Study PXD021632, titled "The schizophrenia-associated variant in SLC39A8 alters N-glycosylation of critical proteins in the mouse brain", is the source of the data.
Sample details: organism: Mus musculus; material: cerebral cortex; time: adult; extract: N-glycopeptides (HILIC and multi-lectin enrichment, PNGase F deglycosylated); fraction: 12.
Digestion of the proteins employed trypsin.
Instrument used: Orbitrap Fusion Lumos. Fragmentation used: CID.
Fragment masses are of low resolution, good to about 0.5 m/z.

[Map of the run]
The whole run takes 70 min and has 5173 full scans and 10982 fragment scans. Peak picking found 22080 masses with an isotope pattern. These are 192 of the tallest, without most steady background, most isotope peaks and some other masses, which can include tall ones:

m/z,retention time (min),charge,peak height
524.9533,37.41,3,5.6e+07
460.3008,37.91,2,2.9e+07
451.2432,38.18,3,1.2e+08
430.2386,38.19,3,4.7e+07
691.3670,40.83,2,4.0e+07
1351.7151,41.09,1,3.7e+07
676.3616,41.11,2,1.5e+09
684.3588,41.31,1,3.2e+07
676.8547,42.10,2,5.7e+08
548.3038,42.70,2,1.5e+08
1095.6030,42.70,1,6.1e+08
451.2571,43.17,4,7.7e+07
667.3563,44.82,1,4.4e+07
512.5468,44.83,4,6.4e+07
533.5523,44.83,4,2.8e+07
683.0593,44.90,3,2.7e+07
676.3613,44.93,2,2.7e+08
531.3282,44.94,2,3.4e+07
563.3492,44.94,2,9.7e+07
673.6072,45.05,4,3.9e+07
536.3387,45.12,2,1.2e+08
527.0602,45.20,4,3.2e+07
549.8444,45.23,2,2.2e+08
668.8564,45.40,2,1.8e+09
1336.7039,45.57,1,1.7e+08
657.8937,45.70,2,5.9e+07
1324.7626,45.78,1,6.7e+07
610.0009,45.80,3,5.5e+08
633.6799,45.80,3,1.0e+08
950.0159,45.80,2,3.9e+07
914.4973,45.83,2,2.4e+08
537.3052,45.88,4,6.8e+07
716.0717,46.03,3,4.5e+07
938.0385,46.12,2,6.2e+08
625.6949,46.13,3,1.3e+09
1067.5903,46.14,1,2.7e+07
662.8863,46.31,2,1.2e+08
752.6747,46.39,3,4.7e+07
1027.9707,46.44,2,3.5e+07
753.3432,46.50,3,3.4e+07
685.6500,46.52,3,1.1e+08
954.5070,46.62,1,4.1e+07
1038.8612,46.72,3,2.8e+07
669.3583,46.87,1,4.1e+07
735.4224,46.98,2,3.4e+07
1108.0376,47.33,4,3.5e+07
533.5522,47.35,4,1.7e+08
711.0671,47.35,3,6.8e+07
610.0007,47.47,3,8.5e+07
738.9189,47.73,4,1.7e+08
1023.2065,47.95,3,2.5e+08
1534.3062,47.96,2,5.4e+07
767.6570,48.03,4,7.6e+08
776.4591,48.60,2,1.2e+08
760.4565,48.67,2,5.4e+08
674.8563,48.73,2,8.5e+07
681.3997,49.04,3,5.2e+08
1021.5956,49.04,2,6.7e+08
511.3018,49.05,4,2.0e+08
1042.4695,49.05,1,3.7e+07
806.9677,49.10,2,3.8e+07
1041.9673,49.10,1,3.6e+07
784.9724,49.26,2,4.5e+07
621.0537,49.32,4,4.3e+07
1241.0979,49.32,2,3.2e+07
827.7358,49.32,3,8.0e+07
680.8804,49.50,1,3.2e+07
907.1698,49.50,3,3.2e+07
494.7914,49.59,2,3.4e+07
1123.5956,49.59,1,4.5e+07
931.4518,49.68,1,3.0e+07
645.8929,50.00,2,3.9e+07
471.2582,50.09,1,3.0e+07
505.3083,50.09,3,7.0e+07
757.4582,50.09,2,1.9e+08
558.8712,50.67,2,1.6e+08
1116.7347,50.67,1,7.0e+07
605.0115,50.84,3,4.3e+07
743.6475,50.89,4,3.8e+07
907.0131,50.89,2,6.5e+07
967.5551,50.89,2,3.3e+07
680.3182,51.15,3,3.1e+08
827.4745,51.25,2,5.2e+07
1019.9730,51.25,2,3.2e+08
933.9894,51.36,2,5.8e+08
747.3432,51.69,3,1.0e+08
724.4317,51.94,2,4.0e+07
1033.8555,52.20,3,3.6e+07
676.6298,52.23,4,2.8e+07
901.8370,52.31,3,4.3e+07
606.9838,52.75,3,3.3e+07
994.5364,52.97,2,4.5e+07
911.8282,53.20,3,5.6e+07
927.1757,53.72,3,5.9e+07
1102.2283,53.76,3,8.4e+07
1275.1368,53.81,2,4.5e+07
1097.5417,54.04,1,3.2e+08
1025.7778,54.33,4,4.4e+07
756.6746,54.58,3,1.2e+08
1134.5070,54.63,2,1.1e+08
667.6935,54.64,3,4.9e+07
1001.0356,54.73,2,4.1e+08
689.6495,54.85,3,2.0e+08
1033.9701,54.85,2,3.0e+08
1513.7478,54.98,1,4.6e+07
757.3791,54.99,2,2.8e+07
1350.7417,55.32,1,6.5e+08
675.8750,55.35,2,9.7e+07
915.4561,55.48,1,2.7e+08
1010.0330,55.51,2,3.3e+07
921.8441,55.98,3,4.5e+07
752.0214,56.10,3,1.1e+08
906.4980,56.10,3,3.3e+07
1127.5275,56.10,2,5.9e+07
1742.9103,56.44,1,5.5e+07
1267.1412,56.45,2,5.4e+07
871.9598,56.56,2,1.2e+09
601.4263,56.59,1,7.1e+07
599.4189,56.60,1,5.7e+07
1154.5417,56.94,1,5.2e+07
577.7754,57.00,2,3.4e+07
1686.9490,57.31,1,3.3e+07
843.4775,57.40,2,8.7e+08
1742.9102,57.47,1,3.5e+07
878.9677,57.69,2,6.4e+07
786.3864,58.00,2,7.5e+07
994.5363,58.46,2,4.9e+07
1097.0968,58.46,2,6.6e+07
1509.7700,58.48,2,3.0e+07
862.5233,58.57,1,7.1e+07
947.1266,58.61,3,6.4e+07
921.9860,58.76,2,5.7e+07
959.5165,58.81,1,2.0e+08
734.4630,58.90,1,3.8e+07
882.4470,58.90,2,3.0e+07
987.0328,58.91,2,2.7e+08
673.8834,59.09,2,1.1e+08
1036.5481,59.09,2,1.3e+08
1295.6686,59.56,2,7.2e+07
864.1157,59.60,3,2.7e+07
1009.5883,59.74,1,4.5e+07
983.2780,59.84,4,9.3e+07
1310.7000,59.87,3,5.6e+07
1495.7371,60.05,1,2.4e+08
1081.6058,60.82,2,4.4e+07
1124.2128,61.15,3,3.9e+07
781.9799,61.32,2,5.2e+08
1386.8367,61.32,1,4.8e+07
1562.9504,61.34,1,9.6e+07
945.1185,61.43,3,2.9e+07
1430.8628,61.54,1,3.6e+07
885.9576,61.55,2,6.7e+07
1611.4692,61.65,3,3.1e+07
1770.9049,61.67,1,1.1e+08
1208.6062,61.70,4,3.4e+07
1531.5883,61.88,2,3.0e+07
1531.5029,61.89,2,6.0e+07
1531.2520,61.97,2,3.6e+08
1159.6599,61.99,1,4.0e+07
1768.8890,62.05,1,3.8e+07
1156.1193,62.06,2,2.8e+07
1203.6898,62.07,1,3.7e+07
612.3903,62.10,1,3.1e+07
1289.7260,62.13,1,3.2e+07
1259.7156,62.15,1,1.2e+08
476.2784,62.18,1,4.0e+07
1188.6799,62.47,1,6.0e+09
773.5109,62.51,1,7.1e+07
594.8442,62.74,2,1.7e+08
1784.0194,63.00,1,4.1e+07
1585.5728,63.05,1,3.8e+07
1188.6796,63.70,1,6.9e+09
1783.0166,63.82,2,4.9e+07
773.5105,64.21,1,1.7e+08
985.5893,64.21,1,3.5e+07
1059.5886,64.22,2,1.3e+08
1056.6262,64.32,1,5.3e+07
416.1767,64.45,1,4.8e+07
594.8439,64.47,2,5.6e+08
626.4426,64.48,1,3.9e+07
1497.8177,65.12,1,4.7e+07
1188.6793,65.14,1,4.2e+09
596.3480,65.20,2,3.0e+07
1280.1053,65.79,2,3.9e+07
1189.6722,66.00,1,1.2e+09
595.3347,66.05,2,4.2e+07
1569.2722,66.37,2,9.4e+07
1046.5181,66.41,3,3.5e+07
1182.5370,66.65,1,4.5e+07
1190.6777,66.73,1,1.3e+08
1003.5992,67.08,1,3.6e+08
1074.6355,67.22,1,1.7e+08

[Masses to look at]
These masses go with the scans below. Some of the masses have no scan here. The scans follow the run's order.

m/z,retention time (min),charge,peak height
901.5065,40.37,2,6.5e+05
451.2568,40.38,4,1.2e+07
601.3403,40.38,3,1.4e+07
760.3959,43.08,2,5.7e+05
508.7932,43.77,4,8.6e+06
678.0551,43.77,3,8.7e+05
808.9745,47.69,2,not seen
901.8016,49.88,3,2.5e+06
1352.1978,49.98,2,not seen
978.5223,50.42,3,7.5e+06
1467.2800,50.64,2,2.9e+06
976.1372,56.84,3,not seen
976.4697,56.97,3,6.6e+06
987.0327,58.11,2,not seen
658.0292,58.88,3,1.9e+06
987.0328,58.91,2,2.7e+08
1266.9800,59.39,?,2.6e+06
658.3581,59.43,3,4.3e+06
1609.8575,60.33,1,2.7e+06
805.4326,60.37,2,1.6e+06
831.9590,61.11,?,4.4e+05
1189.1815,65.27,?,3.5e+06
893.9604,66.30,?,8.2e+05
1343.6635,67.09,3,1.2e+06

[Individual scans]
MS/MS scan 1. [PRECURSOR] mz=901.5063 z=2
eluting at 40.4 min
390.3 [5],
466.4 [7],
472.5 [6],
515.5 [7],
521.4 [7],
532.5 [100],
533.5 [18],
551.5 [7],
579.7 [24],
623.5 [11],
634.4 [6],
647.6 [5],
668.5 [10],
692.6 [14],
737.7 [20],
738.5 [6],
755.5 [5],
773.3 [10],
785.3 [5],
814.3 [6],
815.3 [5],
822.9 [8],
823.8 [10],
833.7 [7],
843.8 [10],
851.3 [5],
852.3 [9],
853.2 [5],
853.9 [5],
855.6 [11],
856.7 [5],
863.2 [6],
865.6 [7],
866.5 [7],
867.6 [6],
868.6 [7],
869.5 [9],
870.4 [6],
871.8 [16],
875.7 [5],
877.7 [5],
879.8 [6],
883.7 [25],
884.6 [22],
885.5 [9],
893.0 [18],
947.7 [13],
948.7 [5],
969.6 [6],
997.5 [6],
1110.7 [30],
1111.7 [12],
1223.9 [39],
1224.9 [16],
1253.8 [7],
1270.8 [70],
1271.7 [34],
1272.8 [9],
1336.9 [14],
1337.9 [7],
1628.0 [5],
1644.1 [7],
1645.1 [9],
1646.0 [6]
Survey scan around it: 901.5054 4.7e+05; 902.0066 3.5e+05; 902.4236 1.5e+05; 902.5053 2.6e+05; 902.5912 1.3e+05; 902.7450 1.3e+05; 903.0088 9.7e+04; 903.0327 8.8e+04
Sequences that fit:
1) VGTAHIIYNSVDK[TMT6plex]R (99%)
Peaks accounted for:
390.3 [5] unknown,
466.4 [7] b_5,
472.5 [6] unknown,
515.5 [7] y_2-NH3,
521.4 [7] unknown,
532.5 [100] y_2,
533.5 [18] y_2 iso1,
551.5 [7] a_6,
579.7 [24] unknown,
623.5 [11] unknown,
634.4 [6] unknown,
647.6 [5] y_3,
668.5 [10] unknown,
692.6 [14] b_7,
737.7 [20] y_10^2+,
738.5 [6] unknown,
755.5 [5] unknown,
773.3 [10] y_11^2+,
785.3 [5] unknown,
814.3 [6] unknown,
815.3 [5] unknown,
822.9 [8] unknown,
823.8 [10] y_12^2+,
833.7 [7] y_5,
843.8 [10] unknown,
851.3 [5] unknown,
852.3 [9] y_13^2+,
853.2 [5] unknown,
853.9 [5] unknown,
855.6 [11] b_8,
856.7 [5] b_8 iso1,
863.2 [6] unknown,
865.6 [7] unknown,
866.5 [7] unknown,
867.6 [6] unknown,
868.6 [7] unknown,
869.5 [9] unknown,
870.4 [6] unknown,
871.8 [16] unknown,
875.7 [5] unknown,
877.7 [5] unknown,
879.8 [6] unknown,
883.7 [25] unknown,
884.6 [22] unknown,
885.5 [9] unknown,
893.0 [18] unknown,
947.7 [13] y_6,
948.7 [5] y_6 iso1,
969.6 [6] b_9,
997.5 [6] unknown,
1110.7 [30] y_7,
1111.7 [12] y_7 iso1,
1223.9 [39] y_8,
1224.9 [16] y_8 iso1,
1253.8 [7] b_12-NH3,
1270.8 [70] b_12,
1271.7 [34] b_12 iso1,
1272.8 [9] unknown,
1336.9 [14] y_9,
1337.9 [7] y_9 iso1,
1628.0 [5] unknown,
1644.1 [7] unknown,
1645.1 [9] unknown,
1646.0 [6] unknown

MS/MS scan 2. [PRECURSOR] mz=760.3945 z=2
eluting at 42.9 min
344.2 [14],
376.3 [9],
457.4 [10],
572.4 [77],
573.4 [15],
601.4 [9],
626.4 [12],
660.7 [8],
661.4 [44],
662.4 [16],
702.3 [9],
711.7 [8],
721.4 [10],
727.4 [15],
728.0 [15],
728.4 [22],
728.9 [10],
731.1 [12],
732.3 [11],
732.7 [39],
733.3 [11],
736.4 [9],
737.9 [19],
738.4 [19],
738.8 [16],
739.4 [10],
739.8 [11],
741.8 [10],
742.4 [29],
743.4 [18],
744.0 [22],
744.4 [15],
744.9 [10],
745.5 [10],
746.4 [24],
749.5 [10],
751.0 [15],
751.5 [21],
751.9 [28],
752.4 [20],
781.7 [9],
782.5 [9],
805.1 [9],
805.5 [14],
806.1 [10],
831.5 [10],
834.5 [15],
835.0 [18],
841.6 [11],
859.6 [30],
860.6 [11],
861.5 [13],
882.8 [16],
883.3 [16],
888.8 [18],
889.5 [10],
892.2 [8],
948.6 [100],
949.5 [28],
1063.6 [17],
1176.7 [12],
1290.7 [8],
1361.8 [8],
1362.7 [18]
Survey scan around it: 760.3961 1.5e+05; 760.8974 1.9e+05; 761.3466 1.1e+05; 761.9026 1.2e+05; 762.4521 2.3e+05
Sequences that fit:
1) [TMT6plex]-NIDSSIPSGSTGR (99%)
Peaks accounted for:
344.2 [14] b_1,
376.3 [9] unknown,
457.4 [10] b_2,
572.4 [77] b_3,
573.4 [15] b_3 iso1,
601.4 [9] unknown,
626.4 [12] unknown,
660.7 [8] unknown,
661.4 [44] y_7,
662.4 [16] y_7 iso1,
702.3 [9] unknown,
711.7 [8] unknown,
721.4 [10] unknown,
727.4 [15] unknown,
728.0 [15] unknown,
728.4 [22] b_5-H2O,
728.9 [10] unknown,
731.1 [12] unknown,
732.3 [11] unknown,
732.7 [39] unknown,
733.3 [11] unknown,
736.4 [9] unknown,
737.9 [19] unknown,
738.4 [19] unknown,
738.8 [16] unknown,
739.4 [10] unknown,
739.8 [11] unknown,
741.8 [10] unknown,
742.4 [29] unknown,
743.4 [18] unknown,
744.0 [22] unknown,
744.4 [15] unknown,
744.9 [10] unknown,
745.5 [10] unknown,
746.4 [24] b_5,
749.5 [10] unknown,
751.0 [15] unknown,
751.5 [21] parent-H2O^2+,
751.9 [28] unknown,
752.4 [20] unknown,
781.7 [9] unknown,
782.5 [9] unknown,
805.1 [9] unknown,
805.5 [14] unknown,
806.1 [10] unknown,
831.5 [10] a_6,
834.5 [15] unknown,
835.0 [18] unknown,
841.6 [11] b_6-H2O,
859.6 [30] b_6,
860.6 [11] b_6 iso1,
861.5 [13] y_9,
882.8 [16] unknown,
883.3 [16] unknown,
888.8 [18] unknown,
889.5 [10] unknown,
892.2 [8] unknown,
948.6 [100] y_10,
949.5 [28] y_10 iso1,
1063.6 [17] y_11,
1176.7 [12] y_12,
1290.7 [8] unknown,
1361.8 [8] unknown,
1362.7 [18] unknown

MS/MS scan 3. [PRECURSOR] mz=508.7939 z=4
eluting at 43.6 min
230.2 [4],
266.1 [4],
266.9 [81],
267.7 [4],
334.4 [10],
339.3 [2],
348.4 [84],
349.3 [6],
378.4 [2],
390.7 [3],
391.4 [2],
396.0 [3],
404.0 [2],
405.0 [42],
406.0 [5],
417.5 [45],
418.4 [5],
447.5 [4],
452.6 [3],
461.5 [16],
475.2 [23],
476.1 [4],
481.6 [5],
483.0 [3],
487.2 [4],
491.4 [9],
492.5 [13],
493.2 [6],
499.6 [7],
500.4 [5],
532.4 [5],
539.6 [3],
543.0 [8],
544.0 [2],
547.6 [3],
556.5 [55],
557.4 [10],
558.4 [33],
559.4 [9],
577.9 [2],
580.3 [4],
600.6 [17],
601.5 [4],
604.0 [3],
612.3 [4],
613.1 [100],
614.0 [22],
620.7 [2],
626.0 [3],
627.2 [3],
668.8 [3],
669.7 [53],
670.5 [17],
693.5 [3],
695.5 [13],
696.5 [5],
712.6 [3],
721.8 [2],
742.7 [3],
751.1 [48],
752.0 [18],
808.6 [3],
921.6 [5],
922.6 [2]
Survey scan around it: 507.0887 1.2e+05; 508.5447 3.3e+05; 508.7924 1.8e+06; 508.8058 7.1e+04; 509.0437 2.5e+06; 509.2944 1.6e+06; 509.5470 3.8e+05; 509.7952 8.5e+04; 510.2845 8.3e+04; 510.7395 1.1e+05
Sequences that fit:
1) [TMT6plex]-VGTAHIIYN[Deamidated]SVDK[TMT6plex]R (98%)
Peaks accounted for:
230.2 [4] unknown,
266.1 [4] unknown,
266.9 [81] y_2^2+,
267.7 [4] unknown,
334.4 [10] unknown,
339.3 [2] unknown,
348.4 [84] b_5^2+,
349.3 [6] unknown,
378.4 [2] unknown,
390.7 [3] unknown,
391.4 [2] unknown,
396.0 [3] unknown,
404.0 [2] unknown,
405.0 [42] b_6^2+,
406.0 [5] unknown,
417.5 [45] y_5^2+,
418.4 [5] unknown,
447.5 [4] unknown,
452.6 [3] unknown,
461.5 [16] b_7^2+,
475.2 [23] y_6^2+,
476.1 [4] unknown,
481.6 [5] unknown,
483.0 [3] unknown,
487.2 [4] b_3,
491.4 [9] unknown,
492.5 [13] y_10^3+,
493.2 [6] unknown,
499.6 [7] unknown,
500.4 [5] unknown,
532.4 [5] y_2,
539.6 [3] unknown,
543.0 [8] b_8^2+,
544.0 [2] unknown,
547.6 [3] unknown,
556.5 [55] y_7^2+,
557.4 [10] unknown,
558.4 [33] b_4,
559.4 [9] b_4 iso1,
577.9 [2] unknown,
580.3 [4] unknown,
600.6 [17] b_9^2+,
601.5 [4] unknown,
604.0 [3] unknown,
612.3 [4] unknown,
613.1 [100] y_8^2+,
614.0 [22] unknown,
620.7 [2] unknown,
626.0 [3] unknown,
627.2 [3] unknown,
668.8 [3] unknown,
669.7 [53] y_9^2+,
670.5 [17] unknown,
693.5 [3] b_11^2+,
695.5 [13] b_5,
696.5 [5] b_5 iso1,
712.6 [3] unknown,
721.8 [2] unknown,
742.7 [3] unknown,
751.1 [48] b_12^2+,
752.0 [18] unknown,
808.6 [3] b_6,
921.6 [5] b_7,
922.6 [2] b_7 iso1

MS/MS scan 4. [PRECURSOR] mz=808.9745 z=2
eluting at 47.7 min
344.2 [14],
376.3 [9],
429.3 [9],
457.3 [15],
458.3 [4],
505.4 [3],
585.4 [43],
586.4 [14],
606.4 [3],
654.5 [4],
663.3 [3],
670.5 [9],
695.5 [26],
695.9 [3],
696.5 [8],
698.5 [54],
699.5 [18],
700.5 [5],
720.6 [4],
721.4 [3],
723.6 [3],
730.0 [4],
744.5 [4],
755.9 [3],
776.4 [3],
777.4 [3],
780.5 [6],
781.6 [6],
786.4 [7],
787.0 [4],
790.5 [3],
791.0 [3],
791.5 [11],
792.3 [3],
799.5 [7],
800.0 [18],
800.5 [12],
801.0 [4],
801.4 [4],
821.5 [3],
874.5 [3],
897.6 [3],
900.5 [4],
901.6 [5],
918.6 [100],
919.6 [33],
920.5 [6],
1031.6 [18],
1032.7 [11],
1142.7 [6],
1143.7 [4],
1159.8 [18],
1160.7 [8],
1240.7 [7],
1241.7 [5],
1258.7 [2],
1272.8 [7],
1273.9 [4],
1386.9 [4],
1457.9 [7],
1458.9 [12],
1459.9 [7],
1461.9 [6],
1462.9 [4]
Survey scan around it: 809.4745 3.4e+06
Sequences that fit:
1) [TMT6plex]-NIQLPTNTEK[TMT6plex] picked at isotope +1 (99%)
Peaks accounted for:
344.2 [14] b_1,
376.3 [9] y_1,
429.3 [9] a_2,
457.3 [15] b_2,
458.3 [4] b_2 iso1,
505.4 [3] y_2,
585.4 [43] b_3,
586.4 [14] b_3 iso1,
606.4 [3] y_3,
654.5 [4] unknown,
663.3 [3] unknown,
670.5 [9] a_4,
695.5 [26] unknown,
695.9 [3] unknown,
696.5 [8] unknown,
698.5 [54] b_4,
699.5 [18] b_4 iso1,
700.5 [5] unknown,
720.6 [4] y_4,
721.4 [3] unknown,
723.6 [3] unknown,
730.0 [4] unknown,
744.5 [4] unknown,
755.9 [3] unknown,
776.4 [3] unknown,
777.4 [3] unknown,
780.5 [6] unknown,
781.6 [6] unknown,
786.4 [7] unknown,
787.0 [4] unknown,
790.5 [3] unknown,
791.0 [3] unknown,
791.5 [11] unknown,
792.3 [3] unknown,
799.5 [7] parent-H2O^2+,
800.0 [18] unknown,
800.5 [12] unknown,
801.0 [4] unknown,
801.4 [4] unknown,
821.5 [3] y_5,
874.5 [3] unknown,
897.6 [3] unknown,
900.5 [4] y_6-H2O,
901.6 [5] y_6-NH3,
918.6 [100] y_6,
919.6 [33] y_6 iso1,
920.5 [6] unknown,
1031.6 [18] y_7,
1032.7 [11] y_7 iso1,
1142.7 [6] y_8-NH3,
1143.7 [4] y_8-NH3 iso1,
1159.8 [18] y_8,
1160.7 [8] y_8 iso1,
1240.7 [7] b_9,
1241.7 [5] b_9 iso1,
1258.7 [2] unknown,
1272.8 [7] y_9,
1273.9 [4] y_9 iso1,
1386.9 [4] unknown,
1457.9 [7] unknown,
1458.9 [12] unknown,
1459.9 [7] unknown,
1461.9 [6] unknown,
1462.9 [4] unknown

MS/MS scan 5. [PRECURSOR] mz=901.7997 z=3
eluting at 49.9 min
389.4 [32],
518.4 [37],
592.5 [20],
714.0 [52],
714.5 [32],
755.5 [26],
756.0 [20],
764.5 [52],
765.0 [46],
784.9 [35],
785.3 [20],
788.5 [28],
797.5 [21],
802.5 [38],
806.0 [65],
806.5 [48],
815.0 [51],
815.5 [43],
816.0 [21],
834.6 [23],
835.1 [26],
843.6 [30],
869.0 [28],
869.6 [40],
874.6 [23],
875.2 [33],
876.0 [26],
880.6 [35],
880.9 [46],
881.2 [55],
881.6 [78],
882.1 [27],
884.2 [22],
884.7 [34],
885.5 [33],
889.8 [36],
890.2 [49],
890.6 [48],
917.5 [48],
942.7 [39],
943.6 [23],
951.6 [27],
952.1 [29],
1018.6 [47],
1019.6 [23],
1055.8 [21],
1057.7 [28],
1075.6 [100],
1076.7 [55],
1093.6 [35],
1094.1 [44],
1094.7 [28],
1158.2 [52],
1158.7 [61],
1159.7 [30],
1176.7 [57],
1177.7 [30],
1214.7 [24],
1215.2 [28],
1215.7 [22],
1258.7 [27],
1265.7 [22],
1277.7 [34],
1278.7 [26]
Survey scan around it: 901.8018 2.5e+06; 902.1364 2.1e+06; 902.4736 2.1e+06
Sequences that fit:
1) DQK[TMT6plex]DLILQGDATTGTDGNLELTR (99%)
Peaks accounted for:
389.4 [32] y_3,
518.4 [37] y_4,
592.5 [20] b_8^2+,
714.0 [52] b_11^2+,
714.5 [32] unknown,
755.5 [26] b_12-H2O^2+,
756.0 [20] unknown,
764.5 [52] b_12^2+,
765.0 [46] unknown,
784.9 [35] unknown,
785.3 [20] unknown,
788.5 [28] unknown,
797.5 [21] unknown,
802.5 [38] y_7,
806.0 [65] unknown,
806.5 [48] unknown,
815.0 [51] b_13^2+,
815.5 [43] unknown,
816.0 [21] unknown,
834.6 [23] b_14-H2O^2+,
835.1 [26] unknown,
843.6 [30] b_14^2+,
869.0 [28] unknown,
869.6 [40] unknown,
874.6 [23] unknown,
875.2 [33] unknown,
876.0 [26] unknown,
880.6 [35] unknown,
880.9 [46] unknown,
881.2 [55] unknown,
881.6 [78] y_17^2+,
882.1 [27] unknown,
884.2 [22] unknown,
884.7 [34] unknown,
885.5 [33] unknown,
889.8 [36] unknown,
890.2 [49] unknown,
890.6 [48] unknown,
917.5 [48] y_8,
942.7 [39] b_6,
943.6 [23] b_6 iso1,
951.6 [27] b_16^2+,
952.1 [29] unknown,
1018.6 [47] y_9,
1019.6 [23] y_9 iso1,
1055.8 [21] b_7,
1057.7 [28] y_10-H2O,
1075.6 [100] y_10,
1076.7 [55] y_10 iso1,
1093.6 [35] b_19^2+,
1094.1 [44] unknown,
1094.7 [28] unknown,
1158.2 [52] b_20^2+,
1158.7 [61] unknown,
1159.7 [30] unknown,
1176.7 [57] y_11,
1177.7 [30] y_11 iso1,
1214.7 [24] b_21^2+,
1215.2 [28] unknown,
1215.7 [22] unknown,
1258.7 [27] unknown,
1265.7 [22] unknown,
1277.7 [34] y_12,
1278.7 [26] y_12 iso1

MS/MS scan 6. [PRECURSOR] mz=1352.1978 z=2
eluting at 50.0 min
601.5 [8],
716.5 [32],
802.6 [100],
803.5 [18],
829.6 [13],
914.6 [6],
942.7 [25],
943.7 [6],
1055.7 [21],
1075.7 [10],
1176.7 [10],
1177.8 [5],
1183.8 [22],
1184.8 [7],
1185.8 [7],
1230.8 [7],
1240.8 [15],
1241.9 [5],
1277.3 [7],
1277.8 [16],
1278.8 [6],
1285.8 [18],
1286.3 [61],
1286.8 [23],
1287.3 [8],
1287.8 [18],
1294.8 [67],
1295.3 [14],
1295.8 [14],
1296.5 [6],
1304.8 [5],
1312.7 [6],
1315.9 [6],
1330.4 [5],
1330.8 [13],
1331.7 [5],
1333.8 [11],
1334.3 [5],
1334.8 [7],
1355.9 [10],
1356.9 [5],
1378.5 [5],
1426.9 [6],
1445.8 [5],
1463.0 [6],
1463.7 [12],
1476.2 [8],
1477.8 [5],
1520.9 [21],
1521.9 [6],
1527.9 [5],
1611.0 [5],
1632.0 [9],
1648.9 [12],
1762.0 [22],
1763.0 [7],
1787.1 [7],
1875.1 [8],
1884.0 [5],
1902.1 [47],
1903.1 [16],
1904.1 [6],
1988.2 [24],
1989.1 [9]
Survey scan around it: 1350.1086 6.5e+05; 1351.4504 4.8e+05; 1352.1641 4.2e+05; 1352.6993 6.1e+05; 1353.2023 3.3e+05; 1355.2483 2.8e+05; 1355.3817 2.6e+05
The same neutral mass as scan 5, at another charge and at about the same time. Recurring here: scan 5's b_6, b_7, y_7, y_10, y_11 and y_12.
Sequences that fit:
1) DQK[TMT6plex]DLILQGDATTGTDGNLELTR (99%)
Peaks accounted for:
601.5 [8] b_3,
716.5 [32] b_4,
802.6 [100] y_7,
803.5 [18] y_7 iso1,
829.6 [13] b_5,
914.6 [6] a_6,
942.7 [25] b_6,
943.7 [6] b_6 iso1,
1055.7 [21] b_7,
1075.7 [10] y_10,
1176.7 [10] y_11,
1177.8 [5] y_11 iso1,
1183.8 [22] b_8,
1184.8 [7] b_8 iso1,
1185.8 [7] unknown,
1230.8 [7] y_21^2+,
1240.8 [15] b_9,
1241.9 [5] b_9 iso1,
1277.3 [7] unknown,
1277.8 [16] y_12,
1278.8 [6] y_12 iso1,
1285.8 [18] y_22-H2O^2+,
1286.3 [61] unknown,
1286.8 [23] unknown,
1287.3 [8] unknown,
1287.8 [18] unknown,
1294.8 [67] y_22^2+,
1295.3 [14] unknown,
1295.8 [14] unknown,
1296.5 [6] unknown,
1304.8 [5] unknown,
1312.7 [6] unknown,
1315.9 [6] unknown,
1330.4 [5] unknown,
1330.8 [13] y_13-H2O,
1331.7 [5] unknown,
1333.8 [11] unknown,
1334.3 [5] unknown,
1334.8 [7] unknown,
1355.9 [10] b_10,
1356.9 [5] b_10 iso1,
1378.5 [5] unknown,
1426.9 [6] b_11,
1445.8 [5] y_14-H2O,
1463.0 [6] unknown,
1463.7 [12] y_14,
1476.2 [8] unknown,
1477.8 [5] unknown,
1520.9 [21] y_15,
1521.9 [6] y_15 iso1,
1527.9 [5] b_12,
1611.0 [5] b_13-H2O,
1632.0 [9] y_16-NH3,
1648.9 [12] y_16,
1762.0 [22] y_17,
1763.0 [7] y_17 iso1,
1787.1 [7] b_15,
1875.1 [8] y_18,
1884.0 [5] b_16-H2O,
1902.1 [47] b_16,
1903.1 [16] b_16 iso1,
1904.1 [6] unknown,
1988.2 [24] y_19,
1989.1 [9] y_19 iso1

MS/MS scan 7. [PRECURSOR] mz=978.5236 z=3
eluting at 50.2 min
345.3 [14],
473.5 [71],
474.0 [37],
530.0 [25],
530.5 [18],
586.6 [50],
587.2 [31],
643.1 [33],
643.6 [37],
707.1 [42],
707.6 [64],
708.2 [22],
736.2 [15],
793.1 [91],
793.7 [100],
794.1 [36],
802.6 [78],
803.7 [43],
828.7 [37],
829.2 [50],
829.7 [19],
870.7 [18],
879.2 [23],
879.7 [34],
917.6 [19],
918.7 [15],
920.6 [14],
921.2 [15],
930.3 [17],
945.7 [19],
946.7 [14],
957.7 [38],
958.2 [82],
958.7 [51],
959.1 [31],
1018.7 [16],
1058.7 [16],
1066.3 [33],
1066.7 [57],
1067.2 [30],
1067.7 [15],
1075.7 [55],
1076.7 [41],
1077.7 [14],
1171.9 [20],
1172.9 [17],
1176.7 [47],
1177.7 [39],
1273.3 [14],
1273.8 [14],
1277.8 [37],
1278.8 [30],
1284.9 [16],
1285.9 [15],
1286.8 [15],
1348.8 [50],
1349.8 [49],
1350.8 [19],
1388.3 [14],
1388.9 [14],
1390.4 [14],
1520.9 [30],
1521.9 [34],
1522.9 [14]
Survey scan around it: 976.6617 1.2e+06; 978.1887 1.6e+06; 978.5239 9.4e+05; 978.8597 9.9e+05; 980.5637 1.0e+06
Sequences that fit:
1) [TMT6plex]-DQK[TMT6plex]DLILQGDATTGTDGNLELTR picked at isotope +1 (70%)
2) [TMT6plex]-DQ[Deamidated]K[TMT6plex]DLILQGDATTGTDGNLELTR (10%)
3) [TMT6plex]-DQK[TMT6plex]DLILQ[Deamidated]GDATTGTDGNLELTR (5%)
4) something unlisted (15%)
Peaks accounted for, taking the likeliest candidate:
345.3 [14] b_1,
473.5 [71] b_2 or b_4^2+,
474.0 [37] unknown,
530.0 [25] b_5^2+,
530.5 [18] unknown,
586.6 [50] b_6^2+,
587.2 [31] unknown,
643.1 [33] b_7^2+,
643.6 [37] unknown,
707.1 [42] b_8^2+,
707.6 [64] unknown,
708.2 [22] unknown,
736.2 [15] unknown,
793.1 [91] b_10^2+,
793.7 [100] unknown,
794.1 [36] unknown,
802.6 [78] y_7 or a_3,
803.7 [43] unknown,
828.7 [37] b_11^2+,
829.2 [50] unknown,
829.7 [19] unknown,
870.7 [18] unknown,
879.2 [23] b_12^2+,
879.7 [34] unknown,
917.6 [19] y_8,
918.7 [15] unknown,
920.6 [14] b_13-H2O^2+,
921.2 [15] unknown,
930.3 [17] unknown,
945.7 [19] b_4,
946.7 [14] b_4 iso1,
957.7 [38] unknown,
958.2 [82] b_14^2+,
958.7 [51] unknown,
959.1 [31] unknown,
1018.7 [16] y_9,
1058.7 [16] b_5,
1066.3 [33] b_16^2+,
1066.7 [57] unknown,
1067.2 [30] unknown,
1067.7 [15] unknown,
1075.7 [55] y_10,
1076.7 [41] y_10 iso1,
1077.7 [14] unknown,
1171.9 [20] b_6,
1172.9 [17] b_6 iso1,
1176.7 [47] y_11,
1177.7 [39] y_11 iso1,
1273.3 [14] unknown,
1273.8 [14] unknown,
1277.8 [37] y_12,
1278.8 [30] y_12 iso1,
1284.9 [16] b_7,
1285.9 [15] b_7 iso1,
1286.8 [15] unknown,
1348.8 [50] y_13,
1349.8 [49] y_13 iso1,
1350.8 [19] unknown,
1388.3 [14] unknown,
1388.9 [14] unknown,
1390.4 [14] unknown,
1520.9 [30] y_15,
1521.9 [34] y_15 iso1,
1522.9 [14] unknown

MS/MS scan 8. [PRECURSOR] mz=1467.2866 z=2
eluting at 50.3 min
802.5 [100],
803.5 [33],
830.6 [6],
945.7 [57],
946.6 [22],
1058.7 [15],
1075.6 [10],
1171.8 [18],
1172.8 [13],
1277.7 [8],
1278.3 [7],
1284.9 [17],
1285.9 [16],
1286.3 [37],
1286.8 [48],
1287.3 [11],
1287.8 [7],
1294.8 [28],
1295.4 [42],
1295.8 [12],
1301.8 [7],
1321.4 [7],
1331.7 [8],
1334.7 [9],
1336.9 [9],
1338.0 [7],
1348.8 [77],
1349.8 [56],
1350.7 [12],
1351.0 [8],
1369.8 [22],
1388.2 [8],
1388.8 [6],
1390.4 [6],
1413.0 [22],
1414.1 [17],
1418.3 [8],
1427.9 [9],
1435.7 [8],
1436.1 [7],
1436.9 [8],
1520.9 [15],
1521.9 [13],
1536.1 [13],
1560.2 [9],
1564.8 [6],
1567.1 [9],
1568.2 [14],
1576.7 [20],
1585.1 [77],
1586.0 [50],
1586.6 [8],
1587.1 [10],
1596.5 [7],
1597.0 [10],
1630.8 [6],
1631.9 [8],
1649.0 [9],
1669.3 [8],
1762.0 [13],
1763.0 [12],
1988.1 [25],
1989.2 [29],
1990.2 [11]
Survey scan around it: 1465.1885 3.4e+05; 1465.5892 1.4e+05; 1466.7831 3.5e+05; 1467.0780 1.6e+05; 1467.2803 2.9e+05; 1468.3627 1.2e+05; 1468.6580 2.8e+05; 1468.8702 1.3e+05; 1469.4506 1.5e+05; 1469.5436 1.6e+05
Sequences that fit:
1) [TMT6plex]-DQK[TMT6plex]DLILQGDATTGTDGNLELTR picked at isotope +1 (99%)
Peaks accounted for:
802.5 [100] y_7,
803.5 [33] y_7 iso1,
830.6 [6] b_3,
945.7 [57] b_4,
946.6 [22] b_4 iso1,
1058.7 [15] b_5,
1075.6 [10] y_10,
1171.8 [18] b_6,
1172.8 [13] b_6 iso1,
1277.7 [8] y_12,
1278.3 [7] unknown,
1284.9 [17] b_7,
1285.9 [16] b_7 iso1,
1286.3 [37] unknown,
1286.8 [48] unknown,
1287.3 [11] unknown,
1287.8 [7] unknown,
1294.8 [28] y_22^2+,
1295.4 [42] unknown,
1295.8 [12] unknown,
1301.8 [7] unknown,
1321.4 [7] unknown,
1331.7 [8] y_13-NH3,
1334.7 [9] unknown,
1336.9 [9] unknown,
1338.0 [7] unknown,
1348.8 [77] y_13,
1349.8 [56] y_13 iso1,
1350.7 [12] unknown,
1351.0 [8] unknown,
1369.8 [22] unknown,
1388.2 [8] unknown,
1388.8 [6] unknown,
1390.4 [6] unknown,
1413.0 [22] b_8,
1414.1 [17] b_8 iso1,
1418.3 [8] unknown,
1427.9 [9] unknown,
1435.7 [8] unknown,
1436.1 [7] unknown,
1436.9 [8] unknown,
1520.9 [15] y_15,
1521.9 [13] y_15 iso1,
1536.1 [13] unknown,
1560.2 [9] unknown,
1564.8 [6] unknown,
1567.1 [9] b_10-H2O,
1568.2 [14] unknown,
1576.7 [20] unknown,
1585.1 [77] b_10,
1586.0 [50] b_10 iso1,
1586.6 [8] unknown,
1587.1 [10] unknown,
1596.5 [7] unknown,
1597.0 [10] unknown,
1630.8 [6] y_16-H2O,
1631.9 [8] y_16-NH3,
1649.0 [9] y_16,
1669.3 [8] unknown,
1762.0 [13] y_17,
1763.0 [12] y_17 iso1,
1988.1 [25] y_19,
1989.2 [29] y_19 iso1,
1990.2 [11] unknown

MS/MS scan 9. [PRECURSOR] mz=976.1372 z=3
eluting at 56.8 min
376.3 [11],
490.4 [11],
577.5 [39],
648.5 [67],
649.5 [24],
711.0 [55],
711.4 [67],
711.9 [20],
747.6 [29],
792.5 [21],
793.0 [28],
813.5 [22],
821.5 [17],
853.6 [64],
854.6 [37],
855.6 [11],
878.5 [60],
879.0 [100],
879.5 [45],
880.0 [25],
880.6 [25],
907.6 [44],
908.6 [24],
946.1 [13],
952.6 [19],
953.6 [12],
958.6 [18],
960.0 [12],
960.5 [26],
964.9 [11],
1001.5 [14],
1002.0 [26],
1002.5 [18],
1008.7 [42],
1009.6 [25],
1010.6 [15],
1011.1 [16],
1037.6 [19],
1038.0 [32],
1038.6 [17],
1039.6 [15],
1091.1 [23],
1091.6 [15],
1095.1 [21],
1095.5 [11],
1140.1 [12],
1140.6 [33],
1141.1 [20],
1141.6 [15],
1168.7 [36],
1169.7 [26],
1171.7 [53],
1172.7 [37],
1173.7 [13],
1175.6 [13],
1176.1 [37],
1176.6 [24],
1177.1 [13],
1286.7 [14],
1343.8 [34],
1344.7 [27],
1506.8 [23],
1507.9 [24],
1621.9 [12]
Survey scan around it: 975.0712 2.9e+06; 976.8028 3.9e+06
Sequences that fit:
1) [TMT6plex]-LTFFN[Deamidated]VSEHDYGN[Deamidated]YTC[Carbamidomethyl]VASNK[TMT6plex] (98%)
Peaks accounted for:
376.3 [11] y_1,
490.4 [11] y_2,
577.5 [39] y_3,
648.5 [67] y_4,
649.5 [24] y_4 iso1,
711.0 [55] b_10^2+,
711.4 [67] unknown,
711.9 [20] unknown,
747.6 [29] y_5,
792.5 [21] b_11^2+,
793.0 [28] unknown,
813.5 [22] unknown,
821.5 [17] unknown,
853.6 [64] b_5,
854.6 [37] b_5 iso1,
855.6 [11] unknown,
878.5 [60] b_13^2+,
879.0 [100] unknown,
879.5 [45] unknown,
880.0 [25] unknown,
880.6 [25] unknown,
907.6 [44] y_6,
908.6 [24] y_6 iso1,
946.1 [13] unknown,
952.6 [19] b_6,
953.6 [12] b_6 iso1,
958.6 [18] unknown,
960.0 [12] b_14^2+,
960.5 [26] unknown,
964.9 [11] unknown,
1001.5 [14] unknown,
1002.0 [26] unknown,
1002.5 [18] unknown,
1008.7 [42] y_7,
1009.6 [25] y_7 iso1,
1010.6 [15] unknown,
1011.1 [16] unknown,
1037.6 [19] y_16^2+,
1038.0 [32] unknown,
1038.6 [17] unknown,
1039.6 [15] unknown,
1091.1 [23] unknown,
1091.6 [15] unknown,
1095.1 [21] y_17^2+,
1095.5 [11] unknown,
1140.1 [12] b_17^2+,
1140.6 [33] unknown,
1141.1 [20] unknown,
1141.6 [15] unknown,
1168.7 [36] b_8 or y_18^2+,
1169.7 [26] unknown,
1171.7 [53] y_8,
1172.7 [37] y_8 iso1,
1173.7 [13] unknown,
1175.6 [13] b_18^2+,
1176.1 [37] unknown,
1176.6 [24] unknown,
1177.1 [13] unknown,
1286.7 [14] y_9,
1343.8 [34] y_10,
1344.7 [27] y_10 iso1,
1506.8 [23] y_11,
1507.9 [24] y_11 iso1,
1621.9 [12] y_12

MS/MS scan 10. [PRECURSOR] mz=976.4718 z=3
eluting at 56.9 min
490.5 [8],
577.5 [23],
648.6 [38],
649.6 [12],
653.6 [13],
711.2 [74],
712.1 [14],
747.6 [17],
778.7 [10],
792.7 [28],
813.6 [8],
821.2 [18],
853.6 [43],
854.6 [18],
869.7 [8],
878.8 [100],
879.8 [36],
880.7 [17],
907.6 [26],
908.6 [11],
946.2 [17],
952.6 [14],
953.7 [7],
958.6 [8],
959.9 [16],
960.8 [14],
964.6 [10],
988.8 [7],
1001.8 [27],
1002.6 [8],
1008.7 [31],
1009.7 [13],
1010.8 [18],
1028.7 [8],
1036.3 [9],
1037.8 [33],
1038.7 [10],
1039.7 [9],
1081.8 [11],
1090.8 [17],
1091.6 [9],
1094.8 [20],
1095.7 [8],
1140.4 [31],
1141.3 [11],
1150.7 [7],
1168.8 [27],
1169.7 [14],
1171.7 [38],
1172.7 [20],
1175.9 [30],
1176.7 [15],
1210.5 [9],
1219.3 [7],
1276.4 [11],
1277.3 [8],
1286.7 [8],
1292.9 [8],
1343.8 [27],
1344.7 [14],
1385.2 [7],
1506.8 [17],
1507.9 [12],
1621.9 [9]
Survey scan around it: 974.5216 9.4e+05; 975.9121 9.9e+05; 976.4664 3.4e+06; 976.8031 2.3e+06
Sequences that fit:
1) [TMT6plex]-LTFFN[Deamidated]VSEHDYGNYTC[Carbamidomethyl]VASNK[TMT6plex] picked at isotope +2 (80%)
2) something unlisted (20%)
Peaks accounted for:
490.5 [8] y_2,
577.5 [23] y_3,
648.6 [38] y_4,
649.6 [12] y_4 iso1,
653.6 [13] b_9^2+,
711.2 [74] b_10^2+,
712.1 [14] unknown,
747.6 [17] y_5,
778.7 [10] unknown,
792.7 [28] b_11^2+,
813.6 [8] unknown,
821.2 [18] b_12^2+,
853.6 [43] b_5,
854.6 [18] b_5 iso1,
869.7 [8] unknown,
878.8 [100] unknown,
879.8 [36] unknown,
880.7 [17] unknown,
907.6 [26] y_6,
908.6 [11] y_6 iso1,
946.2 [17] unknown,
952.6 [14] b_6,
953.7 [7] b_6 iso1,
958.6 [8] unknown,
959.9 [16] b_14^2+,
960.8 [14] unknown,
964.6 [10] unknown,
988.8 [7] unknown,
1001.8 [27] unknown,
1002.6 [8] unknown,
1008.7 [31] y_7,
1009.7 [13] y_7 iso1,
1010.8 [18] unknown,
1028.7 [8] unknown,
1036.3 [9] unknown,
1037.8 [33] unknown,
1038.7 [10] unknown,
1039.7 [9] unknown,
1081.8 [11] unknown,
1090.8 [17] unknown,
1091.6 [9] unknown,
1094.8 [20] y_17^2+,
1095.7 [8] unknown,
1140.4 [31] unknown,
1141.3 [11] unknown,
1150.7 [7] b_8-H2O,
1168.8 [27] b_8,
1169.7 [14] b_8 iso1,
1171.7 [38] y_8,
1172.7 [20] y_8 iso1,
1175.9 [30] unknown,
1176.7 [15] unknown,
1210.5 [9] unknown,
1219.3 [7] unknown,
1276.4 [11] unknown,
1277.3 [8] unknown,
1286.7 [8] unknown,
1292.9 [8] unknown,
1343.8 [27] unknown,
1344.7 [14] unknown,
1385.2 [7] unknown,
1506.8 [17] unknown,
1507.9 [12] unknown,
1621.9 [9] unknown

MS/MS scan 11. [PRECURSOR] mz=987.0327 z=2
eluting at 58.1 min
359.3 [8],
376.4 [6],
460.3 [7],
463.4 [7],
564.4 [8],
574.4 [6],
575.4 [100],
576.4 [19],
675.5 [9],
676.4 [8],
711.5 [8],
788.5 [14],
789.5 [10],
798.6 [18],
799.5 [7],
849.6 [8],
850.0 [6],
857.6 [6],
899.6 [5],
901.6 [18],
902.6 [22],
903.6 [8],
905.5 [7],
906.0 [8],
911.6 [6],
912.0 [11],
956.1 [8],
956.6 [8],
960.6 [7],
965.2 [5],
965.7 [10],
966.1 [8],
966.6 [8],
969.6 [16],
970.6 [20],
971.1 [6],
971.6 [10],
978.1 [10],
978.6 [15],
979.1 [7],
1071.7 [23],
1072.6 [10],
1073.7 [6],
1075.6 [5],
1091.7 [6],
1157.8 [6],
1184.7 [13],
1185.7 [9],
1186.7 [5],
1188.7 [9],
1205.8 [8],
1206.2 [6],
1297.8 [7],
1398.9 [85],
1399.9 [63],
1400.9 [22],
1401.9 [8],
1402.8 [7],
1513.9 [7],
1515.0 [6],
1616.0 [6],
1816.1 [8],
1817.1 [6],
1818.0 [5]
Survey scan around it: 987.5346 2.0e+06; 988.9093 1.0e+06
Sequences that fit:
1) [TMT6plex]-ETN[Deamidated]TILSWSFTSK[TMT6plex] (80%)
2) [TMT6plex]-ETNTILSWSFTSK[TMT6plex] picked at isotope +1 (15%)
Peaks accounted for, taking the likeliest candidate:
359.3 [8] b_1,
376.4 [6] y_1,
460.3 [7] b_2,
463.4 [7] y_2,
564.4 [8] y_3,
574.4 [6] unknown,
575.4 [100] b_3,
576.4 [19] b_3 iso1,
675.5 [9] unknown,
676.4 [8] b_4,
711.5 [8] y_4,
788.5 [14] unknown,
789.5 [10] b_5,
798.6 [18] y_5,
799.5 [7] y_5 iso1,
849.6 [8] unknown,
850.0 [6] unknown,
857.6 [6] unknown,
899.6 [5] unknown,
901.6 [18] unknown,
902.6 [22] b_6,
903.6 [8] b_6 iso1,
905.5 [7] unknown,
906.0 [8] unknown,
911.6 [6] unknown,
912.0 [11] unknown,
956.1 [8] unknown,
956.6 [8] unknown,
960.6 [7] unknown,
965.2 [5] unknown,
965.7 [10] unknown,
966.1 [8] unknown,
966.6 [8] unknown,
969.6 [16] unknown,
970.6 [20] unknown,
971.1 [6] unknown,
971.6 [10] unknown,
978.1 [10] parent-H2O^2+,
978.6 [15] unknown,
979.1 [7] unknown,
1071.7 [23] y_7,
1072.6 [10] y_7 iso1,
1073.7 [6] unknown,
1075.6 [5] unknown,
1091.7 [6] unknown,
1157.8 [6] b_8-H2O,
1184.7 [13] y_8,
1185.7 [9] y_8 iso1,
1186.7 [5] unknown,
1188.7 [9] unknown,
1205.8 [8] unknown,
1206.2 [6] unknown,
1297.8 [7] y_9,
1398.9 [85] y_10,
1399.9 [63] y_10 iso1,
1400.9 [22] unknown,
1401.9 [8] unknown,
1402.8 [7] unknown,
1513.9 [7] y_11,
1515.0 [6] y_11 iso1,
1616.0 [6] unknown,
1816.1 [8] unknown,
1817.1 [6] unknown,
1818.0 [5] unknown

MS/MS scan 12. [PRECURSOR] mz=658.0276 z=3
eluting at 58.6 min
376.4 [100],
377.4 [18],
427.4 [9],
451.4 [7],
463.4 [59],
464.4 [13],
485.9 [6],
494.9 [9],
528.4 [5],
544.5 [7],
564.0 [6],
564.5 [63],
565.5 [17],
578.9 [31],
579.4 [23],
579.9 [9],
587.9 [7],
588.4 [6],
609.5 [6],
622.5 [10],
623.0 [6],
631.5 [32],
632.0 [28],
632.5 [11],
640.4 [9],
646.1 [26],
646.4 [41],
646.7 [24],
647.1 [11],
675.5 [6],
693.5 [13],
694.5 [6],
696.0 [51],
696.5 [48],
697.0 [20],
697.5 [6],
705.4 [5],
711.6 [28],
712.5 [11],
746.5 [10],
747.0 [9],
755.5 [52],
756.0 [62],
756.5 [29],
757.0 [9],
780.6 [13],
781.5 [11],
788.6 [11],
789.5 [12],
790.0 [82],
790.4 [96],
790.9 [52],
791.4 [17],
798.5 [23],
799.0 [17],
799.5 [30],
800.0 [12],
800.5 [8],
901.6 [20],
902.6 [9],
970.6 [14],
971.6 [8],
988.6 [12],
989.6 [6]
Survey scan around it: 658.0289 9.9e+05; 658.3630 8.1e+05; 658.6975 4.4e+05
Sequences that fit:
1) [TMT6plex]-ETNTILSWSFTSK[TMT6plex] (99%)
Peaks accounted for:
376.4 [100] y_1,
377.4 [18] y_1 iso1,
427.4 [9] unknown,
451.4 [7] b_6^2+,
463.4 [59] y_2,
464.4 [13] y_2 iso1,
485.9 [6] b_7-H2O^2+,
494.9 [9] b_7^2+,
528.4 [5] unknown,
544.5 [7] unknown,
564.0 [6] unknown,
564.5 [63] y_3,
565.5 [17] y_3 iso1,
578.9 [31] b_8-H2O^2+,
579.4 [23] unknown,
579.9 [9] unknown,
587.9 [7] b_8^2+,
588.4 [6] unknown,
609.5 [6] unknown,
622.5 [10] b_9-H2O^2+,
623.0 [6] unknown,
631.5 [32] b_9^2+,
632.0 [28] unknown,
632.5 [11] unknown,
640.4 [9] unknown,
646.1 [26] unknown,
646.4 [41] unknown,
646.7 [24] unknown,
647.1 [11] unknown,
675.5 [6] b_4,
693.5 [13] y_4-H2O,
694.5 [6] unknown,
696.0 [51] b_10-H2O^2+,
696.5 [48] unknown,
697.0 [20] unknown,
697.5 [6] unknown,
705.4 [5] unknown,
711.6 [28] y_4,
712.5 [11] y_4 iso1,
746.5 [10] b_11-H2O^2+,
747.0 [9] unknown,
755.5 [52] b_11^2+,
756.0 [62] unknown,
756.5 [29] unknown,
757.0 [9] unknown,
780.6 [13] y_5-H2O,
781.5 [11] unknown,
788.6 [11] b_5,
789.5 [12] unknown,
790.0 [82] b_12-H2O^2+,
790.4 [96] unknown,
790.9 [52] unknown,
791.4 [17] unknown,
798.5 [23] y_5,
799.0 [17] b_12^2+,
799.5 [30] unknown,
800.0 [12] unknown,
800.5 [8] unknown,
901.6 [20] b_6,
902.6 [9] b_6 iso1,
970.6 [14] b_7-H2O,
971.6 [8] unknown,
988.6 [12] b_7,
989.6 [6] b_7 iso1

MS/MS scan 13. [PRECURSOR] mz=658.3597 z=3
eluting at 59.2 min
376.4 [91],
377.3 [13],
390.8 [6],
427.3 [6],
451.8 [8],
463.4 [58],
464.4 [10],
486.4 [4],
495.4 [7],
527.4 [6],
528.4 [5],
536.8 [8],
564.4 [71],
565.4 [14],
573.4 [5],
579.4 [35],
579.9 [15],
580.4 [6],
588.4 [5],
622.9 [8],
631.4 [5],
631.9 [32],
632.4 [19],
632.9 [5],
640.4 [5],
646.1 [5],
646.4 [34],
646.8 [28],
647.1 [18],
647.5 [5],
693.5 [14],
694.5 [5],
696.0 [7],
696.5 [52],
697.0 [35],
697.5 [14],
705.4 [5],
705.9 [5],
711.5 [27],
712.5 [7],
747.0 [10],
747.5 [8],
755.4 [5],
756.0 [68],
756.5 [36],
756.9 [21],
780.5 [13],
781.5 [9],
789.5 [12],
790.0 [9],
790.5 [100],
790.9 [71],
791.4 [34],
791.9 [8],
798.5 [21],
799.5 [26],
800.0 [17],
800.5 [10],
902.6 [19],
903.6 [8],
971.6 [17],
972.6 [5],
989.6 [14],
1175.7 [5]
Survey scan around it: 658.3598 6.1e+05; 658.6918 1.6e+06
Against scan 12, this peptide measures about 1.00 Da heavier. The peaks in common include that scan's b_8^2+, b_9^2+, b_11^2+, y_1, y_2, y_3, y_4 and y_5.
Sequences that fit:
1) [TMT6plex]-ETN[Deamidated]TILSWSFTSK[TMT6plex] (90%)
Peaks accounted for:
376.4 [91] y_1,
377.3 [13] y_1 iso1,
390.8 [6] unknown,
427.3 [6] unknown,
451.8 [8] b_6^2+,
463.4 [58] y_2,
464.4 [10] y_2 iso1,
486.4 [4] b_7-H2O^2+,
495.4 [7] b_7^2+,
527.4 [6] y_7-H2O^2+,
528.4 [5] unknown,
536.8 [8] unknown,
564.4 [71] y_3,
565.4 [14] y_3 iso1,
573.4 [5] unknown,
579.4 [35] b_8-H2O^2+,
579.9 [15] unknown,
580.4 [6] unknown,
588.4 [5] b_8^2+,
622.9 [8] b_9-H2O^2+,
631.4 [5] unknown,
631.9 [32] b_9^2+,
632.4 [19] unknown,
632.9 [5] unknown,
640.4 [5] y_9-H2O^2+,
646.1 [5] unknown,
646.4 [34] unknown,
646.8 [28] unknown,
647.1 [18] unknown,
647.5 [5] unknown,
693.5 [14] y_4-H2O,
694.5 [5] unknown,
696.0 [7] unknown,
696.5 [52] b_10-H2O^2+,
697.0 [35] unknown,
697.5 [14] unknown,
705.4 [5] b_10^2+,
705.9 [5] unknown,
711.5 [27] y_4,
712.5 [7] y_4 iso1,
747.0 [10] b_11-H2O^2+,
747.5 [8] unknown,
755.4 [5] unknown,
756.0 [68] b_11^2+,
756.5 [36] unknown,
756.9 [21] unknown,
780.5 [13] y_5-H2O,
781.5 [9] unknown,
789.5 [12] b_5,
790.0 [9] unknown,
790.5 [100] b_12-H2O^2+,
790.9 [71] unknown,
791.4 [34] unknown,
791.9 [8] unknown,
798.5 [21] y_5,
799.5 [26] unknown,
800.0 [17] unknown,
800.5 [10] unknown,
902.6 [19] b_6,
903.6 [8] b_6 iso1,
971.6 [17] b_7-H2O,
972.6 [5] unknown,
989.6 [14] b_7,
1175.7 [5] b_8

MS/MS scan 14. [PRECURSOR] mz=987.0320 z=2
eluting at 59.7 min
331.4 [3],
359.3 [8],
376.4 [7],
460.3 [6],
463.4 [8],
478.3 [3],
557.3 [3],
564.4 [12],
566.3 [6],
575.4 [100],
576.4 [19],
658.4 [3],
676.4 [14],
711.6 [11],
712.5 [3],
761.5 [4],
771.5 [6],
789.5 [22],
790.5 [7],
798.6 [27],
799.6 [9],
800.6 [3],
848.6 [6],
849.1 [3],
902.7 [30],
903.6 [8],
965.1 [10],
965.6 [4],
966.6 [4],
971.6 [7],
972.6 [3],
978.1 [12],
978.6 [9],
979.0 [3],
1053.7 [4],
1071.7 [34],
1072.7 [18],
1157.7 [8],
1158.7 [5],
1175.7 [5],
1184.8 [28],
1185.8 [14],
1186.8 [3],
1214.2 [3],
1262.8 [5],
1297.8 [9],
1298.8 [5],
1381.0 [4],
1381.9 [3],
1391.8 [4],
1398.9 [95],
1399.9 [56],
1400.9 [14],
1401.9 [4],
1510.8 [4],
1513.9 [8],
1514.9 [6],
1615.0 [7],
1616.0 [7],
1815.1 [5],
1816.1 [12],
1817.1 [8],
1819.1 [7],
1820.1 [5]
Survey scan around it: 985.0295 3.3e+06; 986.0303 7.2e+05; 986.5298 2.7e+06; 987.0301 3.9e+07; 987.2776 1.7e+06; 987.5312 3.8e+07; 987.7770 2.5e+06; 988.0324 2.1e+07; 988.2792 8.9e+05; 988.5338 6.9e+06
The same neutral mass as scan 13, at another charge and at about the same time. Shared peaks include scan 13's b_5, b_6, b_8, y_1, y_2, y_3, y_4 and y_5.
Sequences that fit:
1) [TMT6plex]-ETN[Deamidated]TILSWSFTSK[TMT6plex] (99%)
Peaks accounted for:
331.4 [3] a_1,
359.3 [8] b_1,
376.4 [7] y_1,
460.3 [6] b_2,
463.4 [8] y_2,
478.3 [3] unknown,
557.3 [3] b_3-H2O,
564.4 [12] y_3,
566.3 [6] unknown,
575.4 [100] b_3,
576.4 [19] b_3 iso1,
658.4 [3] b_4-H2O,
676.4 [14] b_4,
711.6 [11] y_4,
712.5 [3] y_4 iso1,
761.5 [4] a_5,
771.5 [6] b_5-H2O,
789.5 [22] b_5,
790.5 [7] b_5 iso1,
798.6 [27] y_5,
799.6 [9] y_5 iso1,
800.6 [3] unknown,
848.6 [6] unknown,
849.1 [3] unknown,
902.7 [30] b_6,
903.6 [8] b_6 iso1,
965.1 [10] unknown,
965.6 [4] unknown,
966.6 [4] unknown,
971.6 [7] b_7-H2O,
972.6 [3] unknown,
978.1 [12] parent-H2O^2+,
978.6 [9] unknown,
979.0 [3] unknown,
1053.7 [4] y_7-H2O,
1071.7 [34] y_7,
1072.7 [18] y_7 iso1,
1157.7 [8] b_8-H2O,
1158.7 [5] unknown,
1175.7 [5] b_8,
1184.8 [28] y_8,
1185.8 [14] y_8 iso1,
1186.8 [3] unknown,
1214.2 [3] unknown,
1262.8 [5] b_9,
1297.8 [9] y_9,
1298.8 [5] y_9 iso1,
1381.0 [4] y_10-H2O,
1381.9 [3] unknown,
1391.8 [4] b_10-H2O,
1398.9 [95] y_10,
1399.9 [56] y_10 iso1,
1400.9 [14] unknown,
1401.9 [4] unknown,
1510.8 [4] b_11,
1513.9 [8] y_11,
1514.9 [6] y_11 iso1,
1615.0 [7] y_12,
1616.0 [7] y_12 iso1,
1815.1 [5] unknown,
1816.1 [12] unknown,
1817.1 [8] unknown,
1819.1 [7] unknown,
1820.1 [5] unknown

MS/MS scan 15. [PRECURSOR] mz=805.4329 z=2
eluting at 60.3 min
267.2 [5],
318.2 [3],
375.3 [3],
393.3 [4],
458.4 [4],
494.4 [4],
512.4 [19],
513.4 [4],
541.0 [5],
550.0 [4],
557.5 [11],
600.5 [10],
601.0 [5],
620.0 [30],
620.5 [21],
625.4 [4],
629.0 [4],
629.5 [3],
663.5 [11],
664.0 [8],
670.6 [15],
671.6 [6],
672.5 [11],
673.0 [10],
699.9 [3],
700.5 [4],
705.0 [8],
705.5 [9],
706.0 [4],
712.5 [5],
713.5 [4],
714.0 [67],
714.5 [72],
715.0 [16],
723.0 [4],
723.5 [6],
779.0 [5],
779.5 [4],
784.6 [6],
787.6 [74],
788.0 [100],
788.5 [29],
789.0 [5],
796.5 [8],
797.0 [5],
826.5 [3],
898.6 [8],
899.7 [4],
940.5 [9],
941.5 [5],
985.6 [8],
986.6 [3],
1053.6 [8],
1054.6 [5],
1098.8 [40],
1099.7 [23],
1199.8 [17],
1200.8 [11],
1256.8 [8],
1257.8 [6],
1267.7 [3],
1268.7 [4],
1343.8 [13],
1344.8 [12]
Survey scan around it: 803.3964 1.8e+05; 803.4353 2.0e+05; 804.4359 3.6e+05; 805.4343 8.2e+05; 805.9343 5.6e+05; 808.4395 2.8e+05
Sequences that fit:
1) [TMT6plex]-IDVLNNSLTGSTF (99%)
Peaks accounted for:
267.2 [5] y_2,
318.2 [3] unknown,
375.3 [3] unknown,
393.3 [4] y_4-H2O,
458.4 [4] b_2,
494.4 [4] y_5-H2O,
512.4 [19] y_5,
513.4 [4] y_5 iso1,
541.0 [5] unknown,
550.0 [4] unknown,
557.5 [11] b_3,
600.5 [10] unknown,
601.0 [5] unknown,
620.0 [30] unknown,
620.5 [21] unknown,
625.4 [4] y_6,
629.0 [4] unknown,
629.5 [3] unknown,
663.5 [11] unknown,
664.0 [8] unknown,
670.6 [15] b_4,
671.6 [6] b_4 iso1,
672.5 [11] unknown,
673.0 [10] unknown,
699.9 [3] unknown,
700.5 [4] unknown,
705.0 [8] unknown,
705.5 [9] unknown,
706.0 [4] unknown,
712.5 [5] y_7,
713.5 [4] unknown,
714.0 [67] unknown,
714.5 [72] unknown,
715.0 [16] unknown,
723.0 [4] unknown,
723.5 [6] unknown,
779.0 [5] unknown,
779.5 [4] unknown,
784.6 [6] b_5,
787.6 [74] unknown,
788.0 [100] unknown,
788.5 [29] unknown,
789.0 [5] unknown,
796.5 [8] parent-H2O^2+,
797.0 [5] unknown,
826.5 [3] y_8,
898.6 [8] b_6,
899.7 [4] b_6 iso1,
940.5 [9] y_9,
941.5 [5] y_9 iso1,
985.6 [8] b_7,
986.6 [3] b_7 iso1,
1053.6 [8] y_10,
1054.6 [5] y_10 iso1,
1098.8 [40] b_8,
1099.7 [23] b_8 iso1,
1199.8 [17] b_9,
1200.8 [11] b_9 iso1,
1256.8 [8] b_10,
1257.8 [6] b_10 iso1,
1267.7 [3] y_12,
1268.7 [4] unknown,
1343.8 [13] b_11,
1344.8 [12] b_11 iso1

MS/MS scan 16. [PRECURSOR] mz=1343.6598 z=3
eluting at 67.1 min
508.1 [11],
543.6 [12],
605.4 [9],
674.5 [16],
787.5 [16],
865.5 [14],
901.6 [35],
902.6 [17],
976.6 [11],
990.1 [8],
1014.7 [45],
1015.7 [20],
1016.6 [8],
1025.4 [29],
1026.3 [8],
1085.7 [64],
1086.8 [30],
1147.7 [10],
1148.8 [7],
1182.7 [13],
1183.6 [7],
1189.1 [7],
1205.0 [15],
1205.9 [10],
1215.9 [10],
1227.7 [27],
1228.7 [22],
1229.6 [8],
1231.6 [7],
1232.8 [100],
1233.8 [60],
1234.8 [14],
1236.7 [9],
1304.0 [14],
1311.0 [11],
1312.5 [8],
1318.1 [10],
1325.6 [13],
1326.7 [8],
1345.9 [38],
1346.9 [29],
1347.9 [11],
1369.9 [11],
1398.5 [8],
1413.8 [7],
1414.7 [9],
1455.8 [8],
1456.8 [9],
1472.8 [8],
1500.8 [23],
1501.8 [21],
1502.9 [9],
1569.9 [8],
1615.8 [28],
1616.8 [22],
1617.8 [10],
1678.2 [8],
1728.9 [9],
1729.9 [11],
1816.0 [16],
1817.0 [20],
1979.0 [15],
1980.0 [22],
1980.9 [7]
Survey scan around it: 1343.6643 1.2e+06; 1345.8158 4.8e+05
Sequences that fit: not identified

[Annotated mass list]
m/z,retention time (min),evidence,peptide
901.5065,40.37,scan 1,VGTAHIIYNSVDK[TMT6plex]R
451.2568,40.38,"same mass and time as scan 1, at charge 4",VGTAHIIYNSVDK[TMT6plex]R
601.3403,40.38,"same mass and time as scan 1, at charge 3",VGTAHIIYNSVDK[TMT6plex]R
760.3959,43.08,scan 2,[TMT6plex]-NIDSSIPSGSTGR
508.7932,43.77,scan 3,[TMT6plex]-VGTAHIIYN[Deamidated]SVDK[TMT6plex]R
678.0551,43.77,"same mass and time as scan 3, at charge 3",[TMT6plex]-VGTAHIIYN[Deamidated]SVDK[TMT6plex]R
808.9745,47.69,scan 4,[TMT6plex]-NIQLPTNTEK[TMT6plex] picked at isotope +1
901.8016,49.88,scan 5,DQK[TMT6plex]DLILQGDATTGTDGNLELTR
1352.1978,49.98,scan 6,DQK[TMT6plex]DLILQGDATTGTDGNLELTR
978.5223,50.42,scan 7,[TMT6plex]-DQK[TMT6plex]DLILQGDATTGTDGNLELTR picked at isotope +1 (modification uncertain)
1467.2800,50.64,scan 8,[TMT6plex]-DQK[TMT6plex]DLILQGDATTGTDGNLELTR picked at isotope +1
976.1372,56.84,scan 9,[TMT6plex]-LTFFN[Deamidated]VSEHDYGN[Deamidated]YTC[Carbamidomethyl]VASNK[TMT6plex]
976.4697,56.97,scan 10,[TMT6plex]-LTFFN[Deamidated]VSEHDYGNYTC[Carbamidomethyl]VASNK[TMT6plex] picked at isotope +2 (uncertain)
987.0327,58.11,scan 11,[TMT6plex]-ETN[Deamidated]TILSWSFTSK[TMT6plex] (uncertain)
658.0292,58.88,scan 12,[TMT6plex]-ETNTILSWSFTSK[TMT6plex]
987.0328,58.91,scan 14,[TMT6plex]-ETN[Deamidated]TILSWSFTSK[TMT6plex]
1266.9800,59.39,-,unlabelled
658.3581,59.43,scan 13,[TMT6plex]-ETN[Deamidated]TILSWSFTSK[TMT6plex]
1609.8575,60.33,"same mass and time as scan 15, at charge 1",[TMT6plex]-IDVLNNSLTGSTF
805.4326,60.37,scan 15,[TMT6plex]-IDVLNNSLTGSTF
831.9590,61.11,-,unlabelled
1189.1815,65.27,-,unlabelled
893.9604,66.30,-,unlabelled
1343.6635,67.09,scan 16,unlabelled